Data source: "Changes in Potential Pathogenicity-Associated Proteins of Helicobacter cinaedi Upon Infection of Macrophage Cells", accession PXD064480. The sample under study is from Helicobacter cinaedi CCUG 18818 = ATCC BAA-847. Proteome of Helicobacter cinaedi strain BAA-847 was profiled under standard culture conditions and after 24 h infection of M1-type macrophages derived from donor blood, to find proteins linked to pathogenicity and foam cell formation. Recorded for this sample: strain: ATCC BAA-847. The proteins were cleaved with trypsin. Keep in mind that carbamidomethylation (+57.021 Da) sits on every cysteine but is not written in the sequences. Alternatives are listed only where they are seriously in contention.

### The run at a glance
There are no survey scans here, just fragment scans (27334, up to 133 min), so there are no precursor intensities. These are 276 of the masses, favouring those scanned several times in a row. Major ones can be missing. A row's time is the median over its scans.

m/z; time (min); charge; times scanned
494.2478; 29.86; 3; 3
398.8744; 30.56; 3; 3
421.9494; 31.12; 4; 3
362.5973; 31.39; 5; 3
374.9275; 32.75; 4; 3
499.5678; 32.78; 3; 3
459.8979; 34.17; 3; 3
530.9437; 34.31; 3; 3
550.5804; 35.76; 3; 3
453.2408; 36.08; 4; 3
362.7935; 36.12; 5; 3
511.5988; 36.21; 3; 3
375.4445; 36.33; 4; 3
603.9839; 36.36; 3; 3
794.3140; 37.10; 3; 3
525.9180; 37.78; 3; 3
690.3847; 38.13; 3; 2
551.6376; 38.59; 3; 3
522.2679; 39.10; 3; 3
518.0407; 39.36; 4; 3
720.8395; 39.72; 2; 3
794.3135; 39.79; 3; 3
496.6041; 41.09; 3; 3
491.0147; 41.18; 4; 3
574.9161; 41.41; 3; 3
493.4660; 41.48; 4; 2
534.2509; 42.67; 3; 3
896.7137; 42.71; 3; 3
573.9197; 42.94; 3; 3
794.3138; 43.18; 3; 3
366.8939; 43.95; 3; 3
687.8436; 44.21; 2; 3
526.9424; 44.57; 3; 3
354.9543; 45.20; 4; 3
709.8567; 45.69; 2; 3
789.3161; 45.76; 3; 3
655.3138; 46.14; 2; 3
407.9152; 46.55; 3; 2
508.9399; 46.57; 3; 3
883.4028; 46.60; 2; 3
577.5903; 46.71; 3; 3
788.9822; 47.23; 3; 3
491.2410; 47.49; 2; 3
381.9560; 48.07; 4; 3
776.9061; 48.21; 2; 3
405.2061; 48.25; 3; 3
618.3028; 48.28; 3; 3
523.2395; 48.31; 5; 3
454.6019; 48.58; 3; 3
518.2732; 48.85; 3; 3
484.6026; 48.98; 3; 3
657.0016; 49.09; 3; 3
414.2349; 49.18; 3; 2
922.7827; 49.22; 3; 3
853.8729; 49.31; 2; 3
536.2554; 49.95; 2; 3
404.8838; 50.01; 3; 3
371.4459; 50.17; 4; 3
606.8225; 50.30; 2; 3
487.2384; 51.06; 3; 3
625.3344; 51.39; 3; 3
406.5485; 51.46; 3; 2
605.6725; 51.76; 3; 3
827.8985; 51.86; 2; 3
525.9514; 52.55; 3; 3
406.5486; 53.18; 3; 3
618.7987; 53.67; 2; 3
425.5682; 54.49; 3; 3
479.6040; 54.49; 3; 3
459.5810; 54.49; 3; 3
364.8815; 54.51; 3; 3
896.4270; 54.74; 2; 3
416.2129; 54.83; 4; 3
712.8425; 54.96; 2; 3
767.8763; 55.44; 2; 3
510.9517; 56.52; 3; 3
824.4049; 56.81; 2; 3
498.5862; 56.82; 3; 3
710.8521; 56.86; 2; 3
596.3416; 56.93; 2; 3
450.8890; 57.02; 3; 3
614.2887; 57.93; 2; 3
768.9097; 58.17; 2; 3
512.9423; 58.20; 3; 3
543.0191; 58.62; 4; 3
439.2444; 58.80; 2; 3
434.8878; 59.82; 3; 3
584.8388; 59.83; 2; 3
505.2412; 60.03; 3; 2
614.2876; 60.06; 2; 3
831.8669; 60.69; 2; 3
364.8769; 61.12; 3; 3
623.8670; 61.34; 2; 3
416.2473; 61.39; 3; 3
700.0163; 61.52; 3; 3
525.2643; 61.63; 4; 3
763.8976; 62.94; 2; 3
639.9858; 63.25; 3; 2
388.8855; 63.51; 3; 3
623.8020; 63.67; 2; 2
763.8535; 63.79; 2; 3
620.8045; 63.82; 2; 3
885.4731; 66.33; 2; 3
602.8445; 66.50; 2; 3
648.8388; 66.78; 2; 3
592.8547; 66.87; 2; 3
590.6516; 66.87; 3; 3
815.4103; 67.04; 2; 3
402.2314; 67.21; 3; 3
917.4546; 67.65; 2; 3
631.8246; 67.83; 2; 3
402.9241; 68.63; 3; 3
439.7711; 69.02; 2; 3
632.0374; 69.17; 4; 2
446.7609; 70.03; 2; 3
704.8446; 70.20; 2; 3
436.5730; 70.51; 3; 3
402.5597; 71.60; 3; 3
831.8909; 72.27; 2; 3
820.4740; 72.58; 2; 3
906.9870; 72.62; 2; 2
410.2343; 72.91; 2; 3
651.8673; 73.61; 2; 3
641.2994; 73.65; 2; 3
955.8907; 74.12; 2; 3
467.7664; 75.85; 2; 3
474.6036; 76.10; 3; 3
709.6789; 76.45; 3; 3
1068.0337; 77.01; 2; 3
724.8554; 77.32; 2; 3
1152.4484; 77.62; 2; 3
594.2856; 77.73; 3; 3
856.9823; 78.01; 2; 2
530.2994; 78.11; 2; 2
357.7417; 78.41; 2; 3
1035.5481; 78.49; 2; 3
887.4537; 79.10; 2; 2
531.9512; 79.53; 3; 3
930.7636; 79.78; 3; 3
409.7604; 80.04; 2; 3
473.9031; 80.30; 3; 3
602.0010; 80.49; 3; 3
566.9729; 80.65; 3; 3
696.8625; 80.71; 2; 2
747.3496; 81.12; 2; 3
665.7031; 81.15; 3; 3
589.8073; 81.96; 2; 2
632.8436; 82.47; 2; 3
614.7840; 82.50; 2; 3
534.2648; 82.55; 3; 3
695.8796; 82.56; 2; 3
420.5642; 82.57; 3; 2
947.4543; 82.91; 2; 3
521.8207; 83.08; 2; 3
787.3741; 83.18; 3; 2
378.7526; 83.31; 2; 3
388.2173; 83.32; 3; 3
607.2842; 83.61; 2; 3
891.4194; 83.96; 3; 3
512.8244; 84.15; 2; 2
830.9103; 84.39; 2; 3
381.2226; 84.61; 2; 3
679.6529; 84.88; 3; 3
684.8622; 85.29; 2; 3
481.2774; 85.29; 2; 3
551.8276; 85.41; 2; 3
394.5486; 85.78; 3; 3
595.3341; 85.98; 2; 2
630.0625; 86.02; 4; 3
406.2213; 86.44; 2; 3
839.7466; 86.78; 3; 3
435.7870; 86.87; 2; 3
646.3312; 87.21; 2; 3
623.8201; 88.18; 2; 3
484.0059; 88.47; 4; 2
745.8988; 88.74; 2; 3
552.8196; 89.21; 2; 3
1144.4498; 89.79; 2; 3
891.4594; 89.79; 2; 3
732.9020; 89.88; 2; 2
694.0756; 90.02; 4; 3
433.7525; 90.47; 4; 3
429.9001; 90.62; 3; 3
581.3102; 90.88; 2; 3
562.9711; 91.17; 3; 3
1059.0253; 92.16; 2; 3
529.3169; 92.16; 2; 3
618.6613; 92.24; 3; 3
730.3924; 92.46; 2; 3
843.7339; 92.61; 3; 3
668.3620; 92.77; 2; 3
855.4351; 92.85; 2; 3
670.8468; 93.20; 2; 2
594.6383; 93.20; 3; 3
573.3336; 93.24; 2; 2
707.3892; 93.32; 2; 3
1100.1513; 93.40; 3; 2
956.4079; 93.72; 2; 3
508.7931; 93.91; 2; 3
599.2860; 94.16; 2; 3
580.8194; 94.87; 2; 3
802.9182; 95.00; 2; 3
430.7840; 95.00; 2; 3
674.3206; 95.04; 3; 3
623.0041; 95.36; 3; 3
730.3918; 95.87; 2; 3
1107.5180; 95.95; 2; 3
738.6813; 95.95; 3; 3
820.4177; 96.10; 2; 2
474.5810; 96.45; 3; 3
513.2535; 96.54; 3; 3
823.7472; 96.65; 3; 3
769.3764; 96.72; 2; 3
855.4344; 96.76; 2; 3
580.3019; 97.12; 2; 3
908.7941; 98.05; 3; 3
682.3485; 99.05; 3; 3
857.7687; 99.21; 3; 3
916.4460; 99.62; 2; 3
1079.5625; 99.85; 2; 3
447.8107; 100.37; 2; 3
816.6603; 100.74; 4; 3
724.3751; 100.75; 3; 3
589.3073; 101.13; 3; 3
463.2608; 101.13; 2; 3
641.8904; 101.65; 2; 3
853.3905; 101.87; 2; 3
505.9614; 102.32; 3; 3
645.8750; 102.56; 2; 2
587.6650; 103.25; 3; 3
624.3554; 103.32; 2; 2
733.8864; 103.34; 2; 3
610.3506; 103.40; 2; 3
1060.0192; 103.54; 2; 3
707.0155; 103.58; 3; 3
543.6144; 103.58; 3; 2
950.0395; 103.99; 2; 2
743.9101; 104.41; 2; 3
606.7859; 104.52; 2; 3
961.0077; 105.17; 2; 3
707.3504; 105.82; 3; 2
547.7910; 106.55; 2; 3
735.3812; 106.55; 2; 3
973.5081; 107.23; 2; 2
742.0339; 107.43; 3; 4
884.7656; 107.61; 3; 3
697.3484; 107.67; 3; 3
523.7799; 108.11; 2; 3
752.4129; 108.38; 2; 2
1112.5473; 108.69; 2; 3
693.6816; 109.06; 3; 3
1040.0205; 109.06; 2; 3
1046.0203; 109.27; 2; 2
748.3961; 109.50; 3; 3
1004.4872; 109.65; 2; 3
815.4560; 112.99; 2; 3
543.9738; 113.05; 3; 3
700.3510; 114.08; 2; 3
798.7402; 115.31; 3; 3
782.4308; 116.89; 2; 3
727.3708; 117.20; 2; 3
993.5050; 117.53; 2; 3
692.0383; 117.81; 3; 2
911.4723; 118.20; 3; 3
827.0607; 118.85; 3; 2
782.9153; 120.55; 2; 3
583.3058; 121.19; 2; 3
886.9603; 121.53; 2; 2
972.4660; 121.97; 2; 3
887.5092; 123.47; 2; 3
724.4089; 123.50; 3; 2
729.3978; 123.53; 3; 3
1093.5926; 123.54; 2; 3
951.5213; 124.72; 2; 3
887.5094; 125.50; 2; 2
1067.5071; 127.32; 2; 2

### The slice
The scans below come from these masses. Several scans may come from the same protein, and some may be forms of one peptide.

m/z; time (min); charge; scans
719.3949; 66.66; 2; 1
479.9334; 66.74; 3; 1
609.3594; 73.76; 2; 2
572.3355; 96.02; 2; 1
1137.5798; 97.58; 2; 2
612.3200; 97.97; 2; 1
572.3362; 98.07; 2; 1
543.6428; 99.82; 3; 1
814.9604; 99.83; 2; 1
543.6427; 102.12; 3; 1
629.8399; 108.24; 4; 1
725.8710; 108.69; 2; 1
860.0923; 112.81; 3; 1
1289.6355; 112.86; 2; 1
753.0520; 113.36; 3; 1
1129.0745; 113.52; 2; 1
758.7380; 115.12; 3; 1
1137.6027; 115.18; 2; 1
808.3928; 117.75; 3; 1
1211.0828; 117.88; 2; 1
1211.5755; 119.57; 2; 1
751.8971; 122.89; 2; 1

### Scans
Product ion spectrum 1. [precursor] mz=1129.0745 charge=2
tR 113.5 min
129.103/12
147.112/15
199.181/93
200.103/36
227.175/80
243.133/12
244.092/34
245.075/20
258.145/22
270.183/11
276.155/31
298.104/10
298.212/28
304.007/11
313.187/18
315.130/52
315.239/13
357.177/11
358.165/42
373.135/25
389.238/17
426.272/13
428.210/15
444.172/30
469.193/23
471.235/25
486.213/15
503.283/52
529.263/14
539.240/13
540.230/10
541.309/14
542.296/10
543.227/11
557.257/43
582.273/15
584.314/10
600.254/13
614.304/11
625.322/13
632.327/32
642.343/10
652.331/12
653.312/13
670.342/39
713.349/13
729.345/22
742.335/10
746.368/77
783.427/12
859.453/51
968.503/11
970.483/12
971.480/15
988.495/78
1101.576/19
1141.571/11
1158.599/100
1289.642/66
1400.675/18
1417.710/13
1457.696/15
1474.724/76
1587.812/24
Best candidate: IIAQDELGQMGIEINENIEK (secure, 99%)
Ions assigned: y(1) = 147.11; y(2) = 276.16; y(3) = 389.24; y(4) = 503.28; y(5) = 632.33; y(6) = 746.37; y(7) = 859.45; y(8) = 988.50; y(9) = 1101.58; y(10) = 1158.60; y(11) = 1289.64; y(12) = 1417.71; y(13) = 1474.72; y(14) = 1587.81; b(2) = 227.18; b(3) = 298.21; b(4) = 426.27; b(6) = 670.34; b(7) = 783.43; b(9) = 968.50; y(1)-H2O = 129.10; y(2)-H2O = 258.15; y(6)-NH3 = 729.35; y(8)-H2O = 970.48; y(8)-NH3 = 971.48; y(10)-NH3 = 1141.57; y(12)-NH3 = 1400.68; y(13)-NH3 = 1457.70; b(6)-H2O = 652.33; b(6)-NH3 = 653.31; a(2) = 199.18; a(6) = 642.34; AQ internal = 200.10; EL internal = 243.13; QD internal = 244.09; DE internal = 245.08; IAQ internal = 313.19; AQD internal = 315.13; EIN internal = 357.18; QDE internal = 373.14; AQDE internal = 444.17

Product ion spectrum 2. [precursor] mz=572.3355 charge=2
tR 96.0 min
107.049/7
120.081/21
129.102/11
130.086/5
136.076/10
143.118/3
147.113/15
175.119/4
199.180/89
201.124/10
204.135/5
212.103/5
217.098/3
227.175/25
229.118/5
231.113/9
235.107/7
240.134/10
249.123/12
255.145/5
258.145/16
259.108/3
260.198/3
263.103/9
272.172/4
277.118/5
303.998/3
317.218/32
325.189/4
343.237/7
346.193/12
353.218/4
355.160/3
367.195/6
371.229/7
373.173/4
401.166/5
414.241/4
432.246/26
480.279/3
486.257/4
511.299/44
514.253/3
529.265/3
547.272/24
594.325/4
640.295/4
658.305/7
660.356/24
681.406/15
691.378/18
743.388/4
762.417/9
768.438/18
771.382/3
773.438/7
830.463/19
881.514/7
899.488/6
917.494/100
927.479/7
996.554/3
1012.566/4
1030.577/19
Best candidate: ILSGLIDDGLK (secure, 99%)
Ions assigned: y(1) = 147.11; y(2) = 260.20; y(3) = 317.22; y(4) = 432.25; y(5) = 547.27; y(6) = 660.36; y(7) = 773.44; y(8) = 830.46; y(9) = 917.49; y(10) = 1030.58; b(2) = 227.18; b(4) = 371.23; y(1)-H2O = 129.10; y(1)-NH3 = 130.09; y(5)-H2O = 529.27; y(9)-H2O = 899.49; y(10)-H2O = 1012.57; b(4)-H2O = 353.22; a(2) = 199.18; a(4) = 343.24; LS internal = 201.12; ID internal = 229.12; LSG-H2O internal = 240.13; LSG internal = 258.15; IDDG internal = 401.17

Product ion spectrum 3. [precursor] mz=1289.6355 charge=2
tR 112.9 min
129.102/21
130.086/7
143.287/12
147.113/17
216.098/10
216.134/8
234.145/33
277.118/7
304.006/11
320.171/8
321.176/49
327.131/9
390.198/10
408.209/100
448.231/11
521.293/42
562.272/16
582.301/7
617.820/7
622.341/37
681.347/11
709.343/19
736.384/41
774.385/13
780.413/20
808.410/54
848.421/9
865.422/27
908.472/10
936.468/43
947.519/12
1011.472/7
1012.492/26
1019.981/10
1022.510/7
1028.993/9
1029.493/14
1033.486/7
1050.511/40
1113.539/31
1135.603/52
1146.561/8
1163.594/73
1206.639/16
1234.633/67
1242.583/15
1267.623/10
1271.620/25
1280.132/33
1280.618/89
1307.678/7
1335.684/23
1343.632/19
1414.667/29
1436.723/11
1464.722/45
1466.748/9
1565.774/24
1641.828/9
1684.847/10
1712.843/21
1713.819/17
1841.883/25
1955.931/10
Best candidate: RYQNFVQNIATETFENTLSSSK at M+1 (secure, 99%)
Ions assigned: y(1) = 147.11; y(2) = 234.15; y(3) = 321.18; y(4) = 408.21; y(5) = 521.29; y(6) = 622.34; y(7) = 736.38; y(8) = 865.42; y(9) = 1012.49; y(10) = 1113.54; y(11) = 1242.58; y(12) = 1343.63; y(13) = 1414.67; b(2) = 320.17; b(3) = 448.23; b(4) = 562.27; b(5) = 709.34; b(6) = 808.41; b(7) = 936.47; b(8) = 1050.51; b(9) = 1163.59; b(10) = 1234.63; b(11) = 1335.68; b(12) = 1464.72; b(13) = 1565.77; b(14) = 1712.84; b(15) = 1841.88; b(16) = 1955.93; b(17)^2+ = 1028.99; y(1)-H2O = 129.10; y(1)-NH3 = 130.09; y(2)-H2O = 216.13; y(4)-H2O = 390.20; b(8)-NH3 = 1033.49; b(9)-NH3 = 1146.56; b(13)-H2O^2+ = 774.39; b(17)-H2O^2+ = 1019.98; a(5) = 681.35; a(6) = 780.41; a(7) = 908.47; a(8) = 1022.51; a(9) = 1135.60; a(10) = 1206.64; a(11) = 1307.68; a(12) = 1436.72; a(14) = 1684.85; precursor-H2O^2+ = 1280.13; precursor-NH3^2+ = 1280.62; NT internal = 216.10; FE internal = 277.12; b(17)^2+ M+1 = 1029.49

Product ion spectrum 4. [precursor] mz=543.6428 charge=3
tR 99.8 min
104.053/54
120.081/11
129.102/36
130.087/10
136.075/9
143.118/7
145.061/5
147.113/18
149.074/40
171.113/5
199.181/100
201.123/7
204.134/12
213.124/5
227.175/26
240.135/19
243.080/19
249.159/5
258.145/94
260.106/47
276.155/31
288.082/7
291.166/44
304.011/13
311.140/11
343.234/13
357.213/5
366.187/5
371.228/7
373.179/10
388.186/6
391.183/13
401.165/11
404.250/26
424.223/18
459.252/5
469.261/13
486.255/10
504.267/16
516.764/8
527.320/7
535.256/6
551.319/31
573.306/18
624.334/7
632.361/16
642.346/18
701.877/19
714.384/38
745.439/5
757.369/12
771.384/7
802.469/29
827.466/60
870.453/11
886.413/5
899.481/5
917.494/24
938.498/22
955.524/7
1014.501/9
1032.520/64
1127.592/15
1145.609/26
Relative to scan 2, the neutral mass is about 485.25 Da heavier. The peaks in common include that scan's b(2), b(4) and y(1). Moved by the same mass: scan 2's y(2) to 745.44 (y(6) here), y(3) to 802.47 (y(7) here), y(4) to 917.49 (y(8) here), y(5) to 1032.52 (y(9) here), y(6) to 1145.61 (y(10) here).
Best candidate: ILSGLIDDGLKIDEK (secure, 99%)
Ions assigned: y(1) = 147.11; y(2) = 276.16; y(3) = 391.18; y(4) = 504.27; y(5) = 632.36; y(6) = 745.44; y(7) = 802.47; y(8) = 917.49; y(8)^2+ = 459.25; y(9) = 1032.52; y(9)^2+ = 516.76; y(10) = 1145.61; y(10)^2+ = 573.31; y(13)^2+ = 701.88; b(2) = 227.18; b(4) = 371.23; y(1)-H2O = 129.10; y(1)-NH3 = 130.09; y(2)-H2O = 258.15; y(4)-H2O = 486.26; y(8)-H2O = 899.48; y(9)-H2O = 1014.50; y(10)-H2O = 1127.59; a(2) = 199.18; a(4) = 343.23; GL-CO internal = 143.12; SG internal = 145.06; GL internal = 171.11; LS internal = 201.12; DDG internal = 288.08; KID internal = 357.21; IDDG internal = 401.17

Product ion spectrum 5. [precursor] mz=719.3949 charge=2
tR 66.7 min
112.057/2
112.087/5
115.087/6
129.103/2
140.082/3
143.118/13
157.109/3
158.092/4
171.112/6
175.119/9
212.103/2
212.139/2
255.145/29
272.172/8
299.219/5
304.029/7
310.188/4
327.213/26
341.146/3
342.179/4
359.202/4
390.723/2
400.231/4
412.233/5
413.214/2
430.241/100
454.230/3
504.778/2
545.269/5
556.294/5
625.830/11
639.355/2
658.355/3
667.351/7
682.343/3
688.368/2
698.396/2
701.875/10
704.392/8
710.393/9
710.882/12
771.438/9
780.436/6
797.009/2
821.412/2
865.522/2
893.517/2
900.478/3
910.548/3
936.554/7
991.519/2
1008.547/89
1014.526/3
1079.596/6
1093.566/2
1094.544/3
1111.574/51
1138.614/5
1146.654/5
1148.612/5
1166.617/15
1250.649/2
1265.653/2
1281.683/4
Best candidate: GIRPNELLDASPR (secure, 99%)
Ions assigned: y(1) = 175.12; y(2) = 272.17; y(3) = 359.20; y(4) = 430.24; y(5) = 545.27; y(6) = 658.36; y(7) = 771.44; y(8) = 900.48; y(9) = 1014.53; y(10) = 1111.57; y(10)^2+ = 556.29; b(2) = 171.11; b(3) = 327.21; b(6) = 667.35; b(7) = 780.44; b(7)^2+ = 390.72; b(8) = 893.52; b(9) = 1008.55; b(9)^2+ = 504.78; b(11) = 1166.62; y(1)-H2O = 157.11; y(1)-NH3 = 158.09; y(2)-NH3 = 255.15; y(3)-NH3 = 342.18; y(4)-H2O = 412.23; y(4)-NH3 = 413.21; y(10)-H2O = 1093.57; y(10)-NH3 = 1094.54; y(11)-NH3 = 1250.65; y(11)-NH3^2+ = 625.83; b(3)-NH3 = 310.19; b(9)-NH3 = 991.52; b(11)-H2O = 1148.61; a(2) = 143.12; a(3) = 299.22; a(6) = 639.36; a(8) = 865.52; a(11) = 1138.61; precursor-H2O^2+ = 710.39; precursor-NH3^2+ = 710.88; PN internal = 212.10; PNE internal = 341.15; PNEL internal = 454.23; PNELLD internal = 682.34; immonium R-NH3 = 112.09

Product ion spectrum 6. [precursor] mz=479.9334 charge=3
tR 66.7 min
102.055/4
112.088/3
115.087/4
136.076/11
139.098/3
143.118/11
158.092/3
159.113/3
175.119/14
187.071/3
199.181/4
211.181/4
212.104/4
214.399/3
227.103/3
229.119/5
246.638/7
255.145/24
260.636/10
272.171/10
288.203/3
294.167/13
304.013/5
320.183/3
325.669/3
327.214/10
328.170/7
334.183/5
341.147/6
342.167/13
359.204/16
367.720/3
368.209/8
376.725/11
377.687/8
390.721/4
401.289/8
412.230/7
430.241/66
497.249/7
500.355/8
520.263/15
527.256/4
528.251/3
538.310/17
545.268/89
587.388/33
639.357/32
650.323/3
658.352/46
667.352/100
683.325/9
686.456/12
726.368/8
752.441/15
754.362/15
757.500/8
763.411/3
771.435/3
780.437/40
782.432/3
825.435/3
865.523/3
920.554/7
Same neutral mass as scan 5, at another charge and at about the same time. Shared peaks include scan 5's b(7)^2+, y(1), y(2), y(3), y(4), y(5), y(6) and y(7).
Best candidate: GIRPNELLDASPR (secure, 99%)
Ions assigned: y(1) = 175.12; y(2) = 272.17; y(3) = 359.20; y(4) = 430.24; y(5) = 545.27; y(6) = 658.35; y(7) = 771.44; b(3) = 327.21; b(5) = 538.31; b(6) = 667.35; b(6)^2+ = 334.18; b(7) = 780.44; b(7)^2+ = 390.72; y(1)-NH3 = 158.09; y(2)-NH3 = 255.15; y(4)-H2O = 412.23; y(5)-H2O = 527.26; b(6)-NH3 = 650.32; b(6)-NH3^2+ = 325.67; b(7)-NH3 = 763.41; a(2) = 143.12; a(6) = 639.36; a(7) = 752.44; DA internal = 187.07; PN internal = 212.10; LD internal = 229.12; PNE internal = 341.15; RPNE internal = 497.25; immonium E = 102.06; immonium R-NH3 = 112.09
Probably mixed in: RHPEYAVSVLLR (3+, m/z 480.61): y(2) = 288.20; b(2) = 294.17; y(3) = 401.29; y(4) = 500.36; b(4) = 520.26; y(5) = 587.39; b(5) = 683.33; y(6) = 686.46; b(6) = 754.36; y(8) = 920.55

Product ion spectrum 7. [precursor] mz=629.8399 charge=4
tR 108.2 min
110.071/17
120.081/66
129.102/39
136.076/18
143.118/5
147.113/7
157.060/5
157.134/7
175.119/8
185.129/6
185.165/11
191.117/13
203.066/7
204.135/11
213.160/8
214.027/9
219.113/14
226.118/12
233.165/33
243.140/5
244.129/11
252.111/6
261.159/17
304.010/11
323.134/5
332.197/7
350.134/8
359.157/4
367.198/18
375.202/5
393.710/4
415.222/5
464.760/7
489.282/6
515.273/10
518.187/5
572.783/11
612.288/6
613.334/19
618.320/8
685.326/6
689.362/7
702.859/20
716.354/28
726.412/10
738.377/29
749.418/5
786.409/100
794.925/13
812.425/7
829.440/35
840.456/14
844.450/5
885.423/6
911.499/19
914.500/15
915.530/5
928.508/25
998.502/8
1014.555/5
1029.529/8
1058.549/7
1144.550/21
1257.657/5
Best candidate: NKISSGELVLAFIDDKPAESGGIR (secure, 99%)
Ions assigned: y(1) = 175.12; y(5) = 489.28; y(6) = 618.32; y(7) = 689.36; y(8) = 786.41; y(8)^2+ = 393.71; y(9) = 914.50; y(10) = 1029.53; y(10)^2+ = 515.27; y(11) = 1144.55; y(11)^2+ = 572.78; y(12) = 1257.66; y(13)^2+ = 702.86; y(14)^2+ = 738.38; y(15)^2+ = 794.93; y(16)^2+ = 844.45; b(7) = 716.35; b(8) = 829.44; b(8)^2+ = 415.22; b(9) = 928.51; b(9)^2+ = 464.76; b(19)^2+ = 1014.56; b(2)-NH3 = 226.12; b(8)-NH3 = 812.43; b(9)-NH3 = 911.50; LA-CO internal = 157.13; LA internal = 185.13; LV-CO internal = 185.17; AF-CO internal = 191.12; LV internal = 213.16; AF internal = 219.11; FI-CO internal = 233.17; DK internal = 244.13; FI internal = 261.16; LAF internal = 332.20; DDK internal = 359.16; immonium F = 120.08
Probably mixed in: SDFANIFVYGK (2+, m/z 630.82): y(1) = 147.11; b(2) = 203.07; y(2) = 204.14; b(3) = 350.13; y(3) = 367.20; y(5) = 613.33; y(7) = 840.46

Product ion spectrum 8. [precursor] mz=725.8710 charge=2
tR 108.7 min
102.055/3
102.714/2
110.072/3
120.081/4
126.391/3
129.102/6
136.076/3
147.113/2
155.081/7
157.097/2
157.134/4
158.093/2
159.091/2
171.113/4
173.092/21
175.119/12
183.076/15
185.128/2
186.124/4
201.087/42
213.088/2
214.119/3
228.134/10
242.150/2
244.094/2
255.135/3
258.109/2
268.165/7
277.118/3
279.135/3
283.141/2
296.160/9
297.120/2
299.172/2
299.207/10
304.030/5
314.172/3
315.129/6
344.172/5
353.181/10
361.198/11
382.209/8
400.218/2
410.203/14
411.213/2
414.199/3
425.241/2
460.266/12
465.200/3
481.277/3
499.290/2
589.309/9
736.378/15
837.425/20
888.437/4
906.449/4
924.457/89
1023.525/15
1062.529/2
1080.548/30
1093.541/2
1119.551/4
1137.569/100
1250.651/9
Best candidate: EAIGGVSTFEVWR (secure, 99%)
Ions assigned: y(1) = 175.12; y(2) = 361.20; y(3) = 460.27; y(4) = 589.31; y(5) = 736.38; y(6) = 837.43; y(7) = 924.46; y(8) = 1023.53; y(9) = 1080.55; y(10) = 1137.57; y(11) = 1250.65; b(2) = 201.09; b(3) = 314.17; y(1)-NH3 = 158.09; y(2)-NH3 = 344.17; y(7)-H2O = 906.45; y(9)-H2O = 1062.53; y(10)-H2O = 1119.55; b(2)-H2O = 183.08; b(3)-H2O = 296.16; b(4)-H2O = 353.18; b(5)-H2O = 410.20; a(1) = 102.06; a(2) = 173.09; GV-CO internal = 129.10; GV internal = 157.10; AI-CO internal = 157.13; IG internal = 171.11; AI internal = 185.13; GGV internal = 214.12; IGG internal = 228.13; AIG internal = 242.15; FE internal = 277.12; AIGG internal = 299.17; STFE internal = 465.20; immonium F = 120.08; immonium W = 159.09

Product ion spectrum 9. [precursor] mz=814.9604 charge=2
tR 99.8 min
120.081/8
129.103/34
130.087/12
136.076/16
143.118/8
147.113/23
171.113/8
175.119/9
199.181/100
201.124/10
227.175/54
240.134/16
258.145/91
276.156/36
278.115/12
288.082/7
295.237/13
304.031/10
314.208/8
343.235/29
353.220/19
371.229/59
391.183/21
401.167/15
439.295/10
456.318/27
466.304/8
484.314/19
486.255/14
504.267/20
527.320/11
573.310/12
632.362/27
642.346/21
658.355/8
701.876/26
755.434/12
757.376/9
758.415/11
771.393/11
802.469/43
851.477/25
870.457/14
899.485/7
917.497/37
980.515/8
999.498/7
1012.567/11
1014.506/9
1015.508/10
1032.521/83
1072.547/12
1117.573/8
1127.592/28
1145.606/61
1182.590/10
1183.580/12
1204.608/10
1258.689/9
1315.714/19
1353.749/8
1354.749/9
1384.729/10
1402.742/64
The same neutral mass as scan 4, in a different charge state and at about the same time. Shared peaks include scan 4's y(4), y(5), y(7), y(8), y(9), y(10), y(10)^2+ and y(13)^2+.
Best candidate: ILSGLIDDGLKIDEK (secure, 99%)
Ions assigned: y(1) = 147.11; y(2) = 276.16; y(3) = 391.18; y(4) = 504.27; y(5) = 632.36; y(7) = 802.47; y(8) = 917.50; y(9) = 1032.52; y(10) = 1145.61; y(10)^2+ = 573.31; y(11) = 1258.69; y(12) = 1315.71; y(12)^2+ = 658.36; y(13) = 1402.74; y(13)^2+ = 701.88; y(14)^2+ = 758.42; b(2) = 227.18; b(3) = 314.21; b(4) = 371.23; b(5) = 484.31; y(1)-H2O = 129.10; y(1)-NH3 = 130.09; y(2)-H2O = 258.15; y(4)-H2O = 486.26; y(8)-H2O = 899.49; y(9)-H2O = 1014.51; y(10)-H2O = 1127.59; y(13)-H2O = 1384.73; b(4)-H2O = 353.22; b(5)-H2O = 466.30; a(2) = 199.18; a(4) = 343.24; a(5) = 456.32; GL-CO internal = 143.12; GL internal = 171.11; LS internal = 201.12; DDG internal = 288.08; IDDG internal = 401.17; y(9)-H2O M+1 = 1015.51

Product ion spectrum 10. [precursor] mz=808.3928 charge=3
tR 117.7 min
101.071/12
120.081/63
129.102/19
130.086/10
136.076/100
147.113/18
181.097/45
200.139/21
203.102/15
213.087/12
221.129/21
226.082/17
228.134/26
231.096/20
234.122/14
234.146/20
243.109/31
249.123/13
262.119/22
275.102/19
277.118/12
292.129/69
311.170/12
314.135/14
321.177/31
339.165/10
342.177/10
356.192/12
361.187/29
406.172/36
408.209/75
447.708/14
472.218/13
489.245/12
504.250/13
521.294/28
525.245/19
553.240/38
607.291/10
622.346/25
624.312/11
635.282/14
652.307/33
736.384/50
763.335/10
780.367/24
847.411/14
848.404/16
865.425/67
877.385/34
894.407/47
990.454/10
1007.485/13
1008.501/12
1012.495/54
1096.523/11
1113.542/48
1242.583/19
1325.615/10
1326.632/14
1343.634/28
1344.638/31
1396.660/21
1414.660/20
Best candidate: YQNFVQNIATETFENTLSSSK at M+2 (secure, 99%)
Ions assigned: y(1) = 147.11; y(2) = 234.15; y(3) = 321.18; y(4) = 408.21; y(5) = 521.29; y(6) = 622.35; y(7) = 736.38; y(8) = 865.43; y(9) = 1012.50; y(10) = 1113.54; y(11) = 1242.58; y(12) = 1343.63; y(13) = 1414.66; y(18)^2+ = 1008.50; b(2) = 292.13; b(3) = 406.17; b(4) = 553.24; b(5) = 652.31; b(6) = 780.37; b(7) = 894.41; b(8) = 1007.49; y(1)-H2O = 129.10; y(1)-NH3 = 130.09; y(8)-H2O = 847.41; y(8)-NH3 = 848.40; y(10)-NH3 = 1096.52; y(12)-H2O = 1325.62; y(13)-H2O = 1396.66; b(2)-NH3 = 275.10; b(5)-NH3 = 635.28; b(6)-NH3 = 763.34; b(7)-NH3 = 877.39; a(4) = 525.25; a(5) = 624.31; VQ-CO internal = 200.14; TE-CO internal = 203.10; TE-H2O internal = 213.09; TF-CO internal = 221.13; VQ internal = 228.13; TE internal = 231.10; NF-CO internal = 234.12; QN internal = 243.11; TF internal = 249.12; NF internal = 262.12; FE internal = 277.12; VQN internal = 342.18; QNI internal = 356.19; NFV internal = 361.19; QNFV internal = 489.25; immonium Q = 101.07; immonium F = 120.08; immonium Y = 136.08; y(12) M+1 = 1344.64

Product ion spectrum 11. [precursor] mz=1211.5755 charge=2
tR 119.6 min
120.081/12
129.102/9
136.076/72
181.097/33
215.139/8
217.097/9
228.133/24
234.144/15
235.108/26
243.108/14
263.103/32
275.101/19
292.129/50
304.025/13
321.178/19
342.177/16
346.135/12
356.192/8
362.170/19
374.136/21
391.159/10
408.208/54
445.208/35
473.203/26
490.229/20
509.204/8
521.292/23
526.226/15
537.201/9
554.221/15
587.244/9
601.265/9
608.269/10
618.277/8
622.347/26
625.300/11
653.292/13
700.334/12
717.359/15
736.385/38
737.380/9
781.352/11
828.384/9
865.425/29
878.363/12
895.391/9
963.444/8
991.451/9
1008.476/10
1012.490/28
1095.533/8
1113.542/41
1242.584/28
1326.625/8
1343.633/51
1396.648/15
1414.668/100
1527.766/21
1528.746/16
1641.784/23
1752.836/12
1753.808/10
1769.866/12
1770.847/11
Best candidate: YQN[Deamidated]FVQNIATETFENTLSSSK (probable, 95%)
Ions assigned: y(2) = 234.14; y(3) = 321.18; y(4) = 408.21; y(5) = 521.29; y(6) = 622.35; y(7) = 736.39; y(8) = 865.43; y(9) = 1012.49; y(10) = 1113.54; y(11) = 1242.58; y(12) = 1343.63; y(13) = 1414.67; y(14) = 1527.77; y(15) = 1641.78; y(16) = 1769.87; b(2) = 292.13; b(4) = 554.22; b(5) = 653.29; b(6) = 781.35; b(7) = 895.39; b(8) = 1008.48; y(1)-H2O = 129.10; y(10)-H2O = 1095.53; y(13)-H2O = 1396.65; y(16)-NH3 = 1752.84; b(2)-NH3 = 275.10; b(4)-NH3 = 537.20; b(7)-NH3 = 878.36; b(8)-NH3 = 991.45; a(4) = 526.23; a(5) = 625.30; TL internal = 215.14; VQ internal = 228.13; N[Deamidated]F-CO internal = 235.11; QN internal = 243.11; N[Deamidated]F internal = 263.10; VQN internal = 342.18; QNI internal = 356.19; N[Deamidated]FV internal = 362.17; QN[Deamidated]F internal = 391.16; QN[Deamidated]FV internal = 490.23; immonium F = 120.08; immonium Y = 136.08

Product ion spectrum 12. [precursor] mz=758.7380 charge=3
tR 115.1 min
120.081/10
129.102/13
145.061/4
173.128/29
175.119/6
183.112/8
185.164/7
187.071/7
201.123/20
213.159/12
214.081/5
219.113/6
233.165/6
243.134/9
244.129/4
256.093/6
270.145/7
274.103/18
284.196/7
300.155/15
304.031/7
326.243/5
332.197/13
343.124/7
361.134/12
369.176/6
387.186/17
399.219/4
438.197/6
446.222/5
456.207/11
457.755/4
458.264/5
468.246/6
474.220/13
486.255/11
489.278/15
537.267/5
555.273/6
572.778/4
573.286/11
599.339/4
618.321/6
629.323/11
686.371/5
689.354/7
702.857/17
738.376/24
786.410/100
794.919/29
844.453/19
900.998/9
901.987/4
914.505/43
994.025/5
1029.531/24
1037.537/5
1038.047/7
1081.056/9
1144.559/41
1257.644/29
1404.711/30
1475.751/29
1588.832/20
Against scan 7, this peptide measures about 242.14 Da lighter. Shared peaks include scan 7's y(10), y(11), y(11)^2+, y(12), y(13)^2+, y(14)^2+, y(15)^2+ and y(16)^2+. Shifted by that mass: scan 7's b(7) to 474.22 (b(5) here), b(9) to 686.37 (b(7) here).
Best candidate: ISSGELVLAFIDDKPAESGGIR (secure, 99%)
Ions assigned: y(1) = 175.12; y(5) = 489.28; y(6) = 618.32; y(7) = 689.35; y(8) = 786.41; y(9) = 914.51; y(9)^2+ = 457.76; y(10) = 1029.53; y(11) = 1144.56; y(11)^2+ = 572.78; y(12) = 1257.64; y(12)^2+ = 629.32; y(13) = 1404.71; y(13)^2+ = 702.86; y(14) = 1475.75; y(14)^2+ = 738.38; y(15) = 1588.83; y(15)^2+ = 794.92; y(16)^2+ = 844.45; y(17)^2+ = 901.00; y(19)^2+ = 994.03; y(20)^2+ = 1037.54; y(21)^2+ = 1081.06; b(2) = 201.12; b(5) = 474.22; b(7) = 686.37; b(2)-H2O = 183.11; b(3)-H2O = 270.15; b(5)-H2O = 456.21; a(2) = 173.13; a(5) = 446.22; SG internal = 145.06; LV-CO internal = 185.16; GE internal = 187.07; LV internal = 213.16; AF internal = 219.11; EL internal = 243.13; DK internal = 244.13; SGE-H2O internal = 256.09; SGE internal = 274.10; VLA internal = 284.20; GEL internal = 300.16; LVL internal = 326.24; LAF internal = 332.20; SSGE internal = 361.13; SGEL internal = 387.19; immonium F = 120.08; y(20)^2+ M+1 = 1038.05

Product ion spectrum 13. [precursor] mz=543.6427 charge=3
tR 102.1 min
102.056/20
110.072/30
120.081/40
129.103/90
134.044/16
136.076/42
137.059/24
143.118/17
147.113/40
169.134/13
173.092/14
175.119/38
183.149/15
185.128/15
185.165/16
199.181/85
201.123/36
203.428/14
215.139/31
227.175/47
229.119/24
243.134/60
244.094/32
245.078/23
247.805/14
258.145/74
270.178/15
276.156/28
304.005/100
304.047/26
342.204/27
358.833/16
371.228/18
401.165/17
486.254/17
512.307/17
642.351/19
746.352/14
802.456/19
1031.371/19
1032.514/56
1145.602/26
The same neutral mass as scan 9, at another charge, but 2 min later. Shared peaks include that scan's b(2), b(4), y(1), y(2), y(7), y(9) and y(10).
Best candidate: ILSGLIDDGLKIDEK (secure, 99%)
Ions assigned: y(1) = 147.11; y(2) = 276.16; y(7) = 802.46; y(9) = 1032.51; y(10) = 1145.60; b(2) = 227.18; b(4) = 371.23; y(1)-H2O = 129.10; y(2)-H2O = 258.15; y(4)-H2O = 486.25; a(2) = 199.18; LID internal = 342.20; IDDG internal = 401.17; immonium E = 102.06

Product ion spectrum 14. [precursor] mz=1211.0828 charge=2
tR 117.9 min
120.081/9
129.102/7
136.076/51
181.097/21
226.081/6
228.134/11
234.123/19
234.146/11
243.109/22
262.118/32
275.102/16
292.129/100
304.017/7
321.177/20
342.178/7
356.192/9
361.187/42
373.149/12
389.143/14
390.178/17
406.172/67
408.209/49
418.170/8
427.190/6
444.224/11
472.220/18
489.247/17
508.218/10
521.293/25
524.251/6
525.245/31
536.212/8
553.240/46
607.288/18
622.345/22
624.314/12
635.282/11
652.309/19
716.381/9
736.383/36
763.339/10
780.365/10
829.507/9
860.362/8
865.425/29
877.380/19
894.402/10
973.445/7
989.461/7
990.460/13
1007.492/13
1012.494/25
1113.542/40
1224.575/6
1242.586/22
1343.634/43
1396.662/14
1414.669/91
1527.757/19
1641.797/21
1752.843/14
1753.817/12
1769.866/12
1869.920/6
Relative to scan 11, this peptide measures about 0.99 Da lighter. Recurring here: that scan's y(9), y(10), y(11), y(12), y(13), y(14), y(15) and y(16). Shifted by that mass: scan 11's b(4) to 553.24, b(5) to 652.31, b(6) to 780.37, b(7) to 894.40, b(8) to 1007.49.
Best candidate: YQNFVQNIATETFENTLSSSK (secure, 99%)
Ions assigned: y(2) = 234.15; y(3) = 321.18; y(4) = 408.21; y(5) = 521.29; y(6) = 622.35; y(7) = 736.38; y(8) = 865.43; y(9) = 1012.49; y(10) = 1113.54; y(11) = 1242.59; y(12) = 1343.63; y(13) = 1414.67; y(14) = 1527.76; y(15) = 1641.80; y(16) = 1769.87; b(2) = 292.13; b(3) = 406.17; b(4) = 553.24; b(5) = 652.31; b(6) = 780.37; b(7) = 894.40; b(8) = 1007.49; y(1)-H2O = 129.10; y(11)-H2O = 1224.58; y(13)-H2O = 1396.66; y(16)-NH3 = 1752.84; b(2)-NH3 = 275.10; b(3)-NH3 = 389.14; b(4)-NH3 = 536.21; b(5)-NH3 = 635.28; b(6)-NH3 = 763.34; b(7)-NH3 = 877.38; b(8)-NH3 = 990.46; a(4) = 525.25; a(5) = 624.31; VQ internal = 228.13; NF-CO internal = 234.12; QN internal = 243.11; NF internal = 262.12; VQN internal = 342.18; QNI internal = 356.19; NFV internal = 361.19; QNF internal = 390.18; QNFV internal = 489.25; immonium F = 120.08; immonium Y = 136.08

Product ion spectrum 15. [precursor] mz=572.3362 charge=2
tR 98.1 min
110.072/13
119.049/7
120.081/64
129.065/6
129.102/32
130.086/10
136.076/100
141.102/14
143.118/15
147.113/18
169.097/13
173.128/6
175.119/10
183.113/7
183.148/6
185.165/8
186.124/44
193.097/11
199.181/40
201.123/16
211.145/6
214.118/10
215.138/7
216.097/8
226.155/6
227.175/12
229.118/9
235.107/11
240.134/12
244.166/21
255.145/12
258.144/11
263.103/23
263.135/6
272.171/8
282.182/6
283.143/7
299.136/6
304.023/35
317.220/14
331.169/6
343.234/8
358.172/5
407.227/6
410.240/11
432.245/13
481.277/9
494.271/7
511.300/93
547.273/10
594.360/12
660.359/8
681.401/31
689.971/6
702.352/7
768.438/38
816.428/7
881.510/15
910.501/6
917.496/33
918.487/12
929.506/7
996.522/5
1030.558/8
The same precursor as scan 2, but 2 min later. The peaks in common include scan 2's b(2), y(1), y(3), y(4), y(5), y(6) and y(9).
Best candidate: ILSGLIDDGLK (secure, 99%)
Ions assigned: y(1) = 147.11; y(3) = 317.22; y(4) = 432.25; y(5) = 547.27; y(6) = 660.36; y(9) = 917.50; b(2) = 227.18; y(1)-H2O = 129.10; y(1)-NH3 = 130.09; y(8)-NH3^2+ = 407.23; a(2) = 199.18

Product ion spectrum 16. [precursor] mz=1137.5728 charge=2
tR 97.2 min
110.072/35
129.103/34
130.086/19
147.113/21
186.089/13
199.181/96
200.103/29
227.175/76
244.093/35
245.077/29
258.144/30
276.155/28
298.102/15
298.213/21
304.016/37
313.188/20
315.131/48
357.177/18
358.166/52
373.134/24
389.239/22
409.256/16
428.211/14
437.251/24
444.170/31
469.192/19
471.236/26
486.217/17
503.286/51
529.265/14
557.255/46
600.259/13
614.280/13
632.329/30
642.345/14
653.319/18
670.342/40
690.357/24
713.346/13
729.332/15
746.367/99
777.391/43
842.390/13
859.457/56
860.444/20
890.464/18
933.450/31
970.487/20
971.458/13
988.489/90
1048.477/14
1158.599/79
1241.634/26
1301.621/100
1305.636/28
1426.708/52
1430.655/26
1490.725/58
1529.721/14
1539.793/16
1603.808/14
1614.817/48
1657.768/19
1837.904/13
Best candidate: IIAQDELGQM[Oxidation]GIEINENIEK at M+1 (secure, 99%)
Ions assigned: y(1) = 147.11; y(2) = 276.16; y(3) = 389.24; y(4) = 503.29; y(5) = 632.33; y(6) = 746.37; y(7) = 859.46; y(8) = 988.49; y(10) = 1158.60; y(11) = 1305.64; y(11)^2+ = 653.32; y(13) = 1490.73; y(14) = 1603.81; b(2) = 227.18; b(3) = 298.21; b(6) = 670.34; y(1)-H2O = 129.10; y(1)-NH3 = 130.09; y(2)-H2O = 258.14; y(6)-NH3 = 729.33; y(8)-H2O = 970.49; y(8)-NH3 = 971.46; y(11)-CH4SO = 1241.63; y(13)-CH4SO = 1426.71; y(14)-CH4SO = 1539.79; a(2) = 199.18; a(6) = 642.35; GQ internal = 186.09; AQ internal = 200.10; QD internal = 244.09; DE internal = 245.08; IAQ internal = 313.19; AQD internal = 315.13; EIN internal = 357.18; QDE internal = 373.13; IAQD internal = 428.21; AQDE internal = 444.17; QDEL internal = 486.22

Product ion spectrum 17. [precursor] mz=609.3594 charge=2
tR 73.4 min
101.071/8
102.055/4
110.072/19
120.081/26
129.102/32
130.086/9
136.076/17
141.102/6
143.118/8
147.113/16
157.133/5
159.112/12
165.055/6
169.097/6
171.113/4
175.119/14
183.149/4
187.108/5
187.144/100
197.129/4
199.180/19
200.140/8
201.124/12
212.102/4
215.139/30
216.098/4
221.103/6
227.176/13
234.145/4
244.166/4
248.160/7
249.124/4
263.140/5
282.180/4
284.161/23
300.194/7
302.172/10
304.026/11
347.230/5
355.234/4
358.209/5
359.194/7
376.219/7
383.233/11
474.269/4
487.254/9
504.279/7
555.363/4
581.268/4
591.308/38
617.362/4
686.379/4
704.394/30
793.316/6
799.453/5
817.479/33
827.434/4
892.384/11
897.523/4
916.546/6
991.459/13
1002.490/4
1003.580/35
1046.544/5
Best candidate: TLSVLLSQQTK (secure, 99%)
Ions assigned: y(1) = 147.11; y(2) = 248.16; y(3) = 376.22; y(4) = 504.28; y(5) = 591.31; y(6) = 704.39; y(7) = 817.48; y(8) = 916.55; y(9) = 1003.58; b(2) = 215.14; b(3) = 302.17; y(1)-H2O = 129.10; y(1)-NH3 = 130.09; y(3)-H2O = 358.21; y(3)-NH3 = 359.19; y(4)-NH3 = 487.25; y(6)-H2O = 686.38; b(2)-H2O = 197.13; b(3)-H2O = 284.16; b(4)-H2O = 383.23; a(2) = 187.14; SV-CO internal = 159.11; SV-H2O internal = 169.10; SV internal = 187.11; LL-CO internal = 199.18; LS internal = 201.12; SQ internal = 216.10; LL internal = 227.18; LSV-H2O internal = 282.18; LSV internal = 300.19; immonium Q = 101.07

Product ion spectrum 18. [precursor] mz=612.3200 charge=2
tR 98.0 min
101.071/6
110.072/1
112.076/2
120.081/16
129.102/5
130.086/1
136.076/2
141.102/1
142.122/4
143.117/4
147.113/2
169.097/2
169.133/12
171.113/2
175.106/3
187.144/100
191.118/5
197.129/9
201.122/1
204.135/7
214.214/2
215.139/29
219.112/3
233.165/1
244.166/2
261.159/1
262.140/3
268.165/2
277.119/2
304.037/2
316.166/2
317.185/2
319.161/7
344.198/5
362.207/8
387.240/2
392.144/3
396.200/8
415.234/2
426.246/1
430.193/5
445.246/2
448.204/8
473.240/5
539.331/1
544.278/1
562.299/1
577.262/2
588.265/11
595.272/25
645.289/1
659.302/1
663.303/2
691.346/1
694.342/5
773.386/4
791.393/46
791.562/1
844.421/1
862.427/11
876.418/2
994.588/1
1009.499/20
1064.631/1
Best candidate: TIFAPVFEN[Deamidated]GK (secure, 99%)
Ions assigned: y(1) = 147.11; y(2) = 204.14; y(3) = 319.16; y(4) = 448.20; y(5) = 595.27; y(6) = 694.34; y(7) = 791.39; y(7)^2+ = 396.20; y(8) = 862.43; y(9) = 1009.50; b(2) = 215.14; b(3) = 362.21; y(1)-H2O = 129.10; y(1)-NH3 = 130.09; y(4)-H2O = 430.19; y(5)-H2O = 577.26; y(7)-H2O = 773.39; y(8)-H2O = 844.42; b(2)-H2O = 197.13; b(3)-H2O = 344.20; b(4)-H2O = 415.23; a(2) = 187.14; AP-CO internal = 141.10; AP internal = 169.10; FA-CO internal = 191.12; FA internal = 219.11; IF-CO internal = 233.17; IF internal = 261.16; APV internal = 268.17; FE internal = 277.12; FAP internal = 316.17; FEN[Deamidated] internal = 392.14; PVFE internal = 473.24; PVFEN[Deamidated] internal = 588.27; PVFEN[Deamidated]G internal = 645.29; immonium F = 120.08

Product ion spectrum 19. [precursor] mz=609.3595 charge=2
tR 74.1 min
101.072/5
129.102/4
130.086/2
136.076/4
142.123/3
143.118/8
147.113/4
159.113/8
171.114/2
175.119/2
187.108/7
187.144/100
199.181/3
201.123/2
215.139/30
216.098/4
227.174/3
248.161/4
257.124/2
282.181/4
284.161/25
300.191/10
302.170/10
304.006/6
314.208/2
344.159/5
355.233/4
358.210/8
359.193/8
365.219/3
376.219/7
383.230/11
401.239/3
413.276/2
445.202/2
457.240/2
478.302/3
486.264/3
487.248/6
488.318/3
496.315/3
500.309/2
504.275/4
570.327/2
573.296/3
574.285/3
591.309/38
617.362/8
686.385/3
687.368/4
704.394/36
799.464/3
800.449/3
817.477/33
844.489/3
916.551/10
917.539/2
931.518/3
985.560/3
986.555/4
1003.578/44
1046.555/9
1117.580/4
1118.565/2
Same precursor as scan 17. Shared peaks include that scan's y(2), y(3), y(4), y(5), y(6), y(7), y(8) and y(9).
Best candidate: TLSVLLSQQTK (secure, 99%)
Ions assigned: y(1) = 147.11; y(2) = 248.16; y(3) = 376.22; y(4) = 504.28; y(5) = 591.31; y(6) = 704.39; y(7) = 817.48; y(8) = 916.55; y(9) = 1003.58; b(2) = 215.14; b(3) = 302.17; b(4) = 401.24; y(1)-H2O = 129.10; y(1)-NH3 = 130.09; y(3)-H2O = 358.21; y(3)-NH3 = 359.19; y(4)-H2O = 486.26; y(4)-NH3 = 487.25; y(5)-H2O = 573.30; y(5)-NH3 = 574.29; y(6)-H2O = 686.39; y(6)-NH3 = 687.37; y(7)-H2O = 799.46; y(7)-NH3 = 800.45; y(9)-H2O = 985.56; y(9)-NH3 = 986.56; b(3)-H2O = 284.16; b(4)-H2O = 383.23; b(5)-H2O = 496.32; a(2) = 187.14; SV-CO internal = 159.11; SV internal = 187.11; LL-CO internal = 199.18; LS internal = 201.12; SQ internal = 216.10; LL internal = 227.17; QQ internal = 257.12; LSV-H2O internal = 282.18; LSV internal = 300.19; LLS internal = 314.21; SQQ internal = 344.16; LSVL internal = 413.28; SQQT internal = 445.20; LSQQ internal = 457.24; immonium Q = 101.07

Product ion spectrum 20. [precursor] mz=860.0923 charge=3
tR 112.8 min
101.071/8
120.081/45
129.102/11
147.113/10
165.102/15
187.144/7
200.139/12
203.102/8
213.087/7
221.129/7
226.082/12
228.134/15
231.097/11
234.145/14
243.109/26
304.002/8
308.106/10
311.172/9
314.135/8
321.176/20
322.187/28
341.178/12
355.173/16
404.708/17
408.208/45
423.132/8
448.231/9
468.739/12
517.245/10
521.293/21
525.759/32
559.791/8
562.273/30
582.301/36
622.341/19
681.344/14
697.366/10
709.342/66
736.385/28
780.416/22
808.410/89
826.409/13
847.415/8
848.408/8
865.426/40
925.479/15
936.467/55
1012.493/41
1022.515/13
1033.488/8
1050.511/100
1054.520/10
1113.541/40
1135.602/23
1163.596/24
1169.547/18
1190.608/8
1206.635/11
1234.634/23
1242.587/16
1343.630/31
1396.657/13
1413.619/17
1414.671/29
Best candidate: RYQNFVQNIATETFENTLSSSK at M+1 (secure, 99%)
Ions assigned: y(1) = 147.11; y(2) = 234.15; y(3) = 321.18; y(4) = 408.21; y(5) = 521.29; y(6) = 622.34; y(7) = 736.39; y(8) = 865.43; y(9) = 1012.49; y(10) = 1113.54; y(11) = 1242.59; y(12) = 1343.63; y(13) = 1414.67; b(3) = 448.23; b(4) = 562.27; b(5) = 709.34; b(5)^2+ = 355.17; b(6) = 808.41; b(6)^2+ = 404.71; b(7) = 936.47; b(7)^2+ = 468.74; b(8) = 1050.51; b(8)^2+ = 525.76; b(9) = 1163.60; b(9)^2+ = 582.30; b(10) = 1234.63; y(1)-H2O = 129.10; y(8)-H2O = 847.42; y(13)-H2O = 1396.66; b(8)-NH3 = 1033.49; b(8)-NH3^2+ = 517.25; a(5) = 681.34; a(6) = 780.42; a(8) = 1022.52; a(9) = 1135.60; a(10) = 1206.64; VQ-CO internal = 200.14; TE-CO internal = 203.10; TE-H2O internal = 213.09; VQ internal = 228.13; TE internal = 231.10; QN internal = 243.11; immonium Q = 101.07; immonium F = 120.08

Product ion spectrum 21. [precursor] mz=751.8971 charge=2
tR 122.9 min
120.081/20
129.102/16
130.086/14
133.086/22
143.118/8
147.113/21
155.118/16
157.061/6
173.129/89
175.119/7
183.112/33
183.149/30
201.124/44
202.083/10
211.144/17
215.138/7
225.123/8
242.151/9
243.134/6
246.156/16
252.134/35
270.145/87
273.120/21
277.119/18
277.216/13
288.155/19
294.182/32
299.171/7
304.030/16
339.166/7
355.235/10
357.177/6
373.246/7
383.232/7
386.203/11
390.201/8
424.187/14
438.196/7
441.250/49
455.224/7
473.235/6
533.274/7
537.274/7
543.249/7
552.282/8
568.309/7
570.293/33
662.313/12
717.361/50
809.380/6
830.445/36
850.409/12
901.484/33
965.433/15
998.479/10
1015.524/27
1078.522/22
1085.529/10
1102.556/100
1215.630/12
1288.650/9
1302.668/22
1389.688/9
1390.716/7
Best candidate: LSSISNALFEFFK (secure, 99%)
Ions assigned: y(1) = 147.11; y(2) = 294.18; y(3) = 441.25; y(4) = 570.29; y(5) = 717.36; y(6) = 830.45; y(7) = 901.48; y(8) = 1015.52; y(9) = 1102.56; y(10) = 1215.63; y(11) = 1302.67; b(2) = 201.12; b(3) = 288.16; y(1)-H2O = 129.10; y(1)-NH3 = 130.09; y(4)-H2O = 552.28; y(9)-NH3 = 1085.53; b(2)-H2O = 183.11; b(3)-H2O = 270.15; b(4)-H2O = 383.23; a(2) = 173.13; SN internal = 202.08; SNA internal = 273.12; FE internal = 277.12; NAL internal = 299.17; ISNA internal = 386.20; LFE internal = 390.20; FEF internal = 424.19; LFEF internal = 537.27; immonium F = 120.08

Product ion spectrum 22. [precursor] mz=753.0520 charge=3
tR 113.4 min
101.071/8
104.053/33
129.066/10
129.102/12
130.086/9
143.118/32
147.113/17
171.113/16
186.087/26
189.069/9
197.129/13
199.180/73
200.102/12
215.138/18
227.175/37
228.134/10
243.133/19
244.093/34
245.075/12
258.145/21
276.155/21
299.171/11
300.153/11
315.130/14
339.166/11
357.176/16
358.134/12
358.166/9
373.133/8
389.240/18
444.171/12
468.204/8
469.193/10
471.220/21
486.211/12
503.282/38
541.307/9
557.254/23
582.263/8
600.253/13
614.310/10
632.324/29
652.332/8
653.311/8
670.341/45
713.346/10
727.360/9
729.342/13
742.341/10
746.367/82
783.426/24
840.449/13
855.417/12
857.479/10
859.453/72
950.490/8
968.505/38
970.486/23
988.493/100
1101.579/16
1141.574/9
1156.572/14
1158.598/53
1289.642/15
Same neutral mass as scan 1, at another charge and at about the same time. Shared peaks include scan 1's y(4), y(5), y(6), y(7), y(8), y(9), y(10) and y(11).
Best candidate: IIAQDELGQMGIEINENIEK (secure, 99%)
Ions assigned: y(1) = 147.11; y(2) = 276.16; y(3) = 389.24; y(4) = 503.28; y(5) = 632.32; y(6) = 746.37; y(7) = 859.45; y(8) = 988.49; y(9) = 1101.58; y(10) = 1158.60; y(11) = 1289.64; b(2) = 227.18; b(6) = 670.34; b(7) = 783.43; b(8) = 840.45; b(9) = 968.51; b(11) = 1156.57; y(1)-H2O = 129.10; y(1)-NH3 = 130.09; y(2)-H2O = 258.15; y(5)-H2O = 614.31; y(6)-NH3 = 729.34; y(8)-H2O = 970.49; y(10)-NH3 = 1141.57; b(6)-H2O = 652.33; b(6)-NH3 = 653.31; b(9)-H2O = 950.49; a(2) = 199.18; LG-CO internal = 143.12; LG internal = 171.11; GQ internal = 186.09; MG internal = 189.07; AQ internal = 200.10; EL-CO internal = 215.14; IN internal = 228.13; EL internal = 243.13; QD internal = 244.09; DE internal = 245.08; LGQ internal = 299.17; ELG internal = 300.15; AQD internal = 315.13; EIN-H2O internal = 339.17; EIN internal = 357.18; NEN internal = 358.13; QDE internal = 373.13; AQDE internal = 444.17; INEN internal = 471.22; immonium Q = 101.07; immonium M = 104.05

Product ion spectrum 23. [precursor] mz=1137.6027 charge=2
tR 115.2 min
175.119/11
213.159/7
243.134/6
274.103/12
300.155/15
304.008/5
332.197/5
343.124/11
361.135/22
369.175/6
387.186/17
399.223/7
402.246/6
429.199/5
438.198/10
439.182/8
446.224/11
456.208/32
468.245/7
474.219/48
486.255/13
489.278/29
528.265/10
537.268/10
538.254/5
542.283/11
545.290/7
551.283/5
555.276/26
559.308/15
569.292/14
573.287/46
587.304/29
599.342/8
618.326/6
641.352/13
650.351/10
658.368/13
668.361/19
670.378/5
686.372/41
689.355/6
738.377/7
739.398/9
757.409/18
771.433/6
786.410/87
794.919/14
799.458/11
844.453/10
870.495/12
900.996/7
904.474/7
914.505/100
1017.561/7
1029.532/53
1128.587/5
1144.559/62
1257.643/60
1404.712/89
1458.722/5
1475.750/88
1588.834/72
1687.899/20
The same neutral mass as scan 12, in a different charge state and at about the same time. Recurring here: that scan's y(12), y(13), y(14), y(14)^2+, y(15), y(15)^2+, y(16)^2+ and y(17)^2+.
Best candidate: ISSGELVLAFIDDKPAESGGIR (secure, 99%)
Ions assigned: y(1) = 175.12; y(4) = 402.25; y(5) = 489.28; y(6) = 618.33; y(7) = 689.36; y(8) = 786.41; y(9) = 914.51; y(10) = 1029.53; y(11) = 1144.56; y(12) = 1257.64; y(13) = 1404.71; y(14) = 1475.75; y(14)^2+ = 738.38; y(15) = 1588.83; y(15)^2+ = 794.92; y(16) = 1687.90; y(16)^2+ = 844.45; y(17)^2+ = 901.00; b(5) = 474.22; b(6) = 587.30; b(7) = 686.37; b(8) = 799.46; b(9) = 870.50; b(10) = 1017.56; y(14)-NH3 = 1458.72; b(5)-H2O = 456.21; b(6)-H2O = 569.29; b(7)-H2O = 668.36; a(5) = 446.22; a(6) = 559.31; precursor-H2O^2+ = 1128.59; LV internal = 213.16; EL internal = 243.13; SGE internal = 274.10; GEL internal = 300.16; LAF internal = 332.20; SSGE internal = 361.14; SGEL internal = 387.19; GELV internal = 399.22

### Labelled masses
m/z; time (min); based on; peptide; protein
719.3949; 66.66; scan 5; GIRPNELLDASPR; Methyl-accepting transducer domain-containing protein (A0AAI8MMK2)
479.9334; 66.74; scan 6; GIRPNELLDASPR; Methyl-accepting transducer domain-containing protein (A0AAI8MMK2)
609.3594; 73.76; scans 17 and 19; TLSVLLSQQTK; Methyl-accepting transducer domain-containing protein (A0AAI8MMK2)
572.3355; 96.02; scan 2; ILSGLIDDGLK; Methyl-accepting transducer domain-containing protein (A0AAI8MMK2)
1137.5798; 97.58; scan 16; IIAQDELGQM[Oxidation]GIEINENIEK at M+1; a variant or close relative of Methyl-accepting transducer domain-containing protein (A0AAI8MMK2)
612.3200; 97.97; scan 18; TIFAPVFEN[Deamidated]GK; Methyl-accepting transducer domain-containing protein (A0AAI8MMK2)
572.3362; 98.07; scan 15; ILSGLIDDGLK; Methyl-accepting transducer domain-containing protein (A0AAI8MMK2)
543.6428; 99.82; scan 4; ILSGLIDDGLKIDEK; Methyl-accepting transducer domain-containing protein (A0AAI8MMK2)
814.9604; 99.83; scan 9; ILSGLIDDGLKIDEK; Methyl-accepting transducer domain-containing protein (A0AAI8MMK2)
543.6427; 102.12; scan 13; ILSGLIDDGLKIDEK; Methyl-accepting transducer domain-containing protein (A0AAI8MMK2)
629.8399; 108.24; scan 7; NKISSGELVLAFIDDKPAESGGIR; Methyl-accepting transducer domain-containing protein (A0AAI8MMK2)
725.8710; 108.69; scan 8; EAIGGVSTFEVWR; a variant or close relative of Methyl-accepting transducer domain-containing protein (A0AAI8MMK2)
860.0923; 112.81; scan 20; RYQNFVQNIATETFENTLSSSK at M+1; Methyl-accepting transducer domain-containing protein (A0AAI8MMK2)
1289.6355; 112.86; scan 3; RYQNFVQNIATETFENTLSSSK at M+1; Methyl-accepting transducer domain-containing protein (A0AAI8MMK2)
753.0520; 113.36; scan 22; IIAQDELGQMGIEINENIEK; a variant or close relative of Methyl-accepting transducer domain-containing protein (A0AAI8MMK2)
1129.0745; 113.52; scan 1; IIAQDELGQMGIEINENIEK; a variant or close relative of Methyl-accepting transducer domain-containing protein (A0AAI8MMK2)
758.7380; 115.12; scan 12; ISSGELVLAFIDDKPAESGGIR; Methyl-accepting transducer domain-containing protein (A0AAI8MMK2)
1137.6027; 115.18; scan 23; ISSGELVLAFIDDKPAESGGIR; Methyl-accepting transducer domain-containing protein (A0AAI8MMK2)
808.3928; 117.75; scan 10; YQNFVQNIATETFENTLSSSK at M+2; Methyl-accepting transducer domain-containing protein (A0AAI8MMK2)
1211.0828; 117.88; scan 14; YQNFVQNIATETFENTLSSSK; Methyl-accepting transducer domain-containing protein (A0AAI8MMK2)
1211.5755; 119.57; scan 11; YQN[Deamidated]FVQNIATETFENTLSSSK; Methyl-accepting transducer domain-containing protein (A0AAI8MMK2)
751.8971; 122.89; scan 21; LSSISNALFEFFK; a variant or close relative of Methyl-accepting transducer domain-containing protein (A0AAI8MMK2)

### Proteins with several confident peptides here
- Scans 1, 2, 3, 4, 5, 6, 7, 8, 9, 10, 11, 12, 13, 14, 15, 16, 17, 18, 19, 20, 21, 22 and 23: 12 peptides of Methyl-accepting transducer domain-containing protein (HCBAA847_0440, A0AAI8MMK2) or of its close relatives.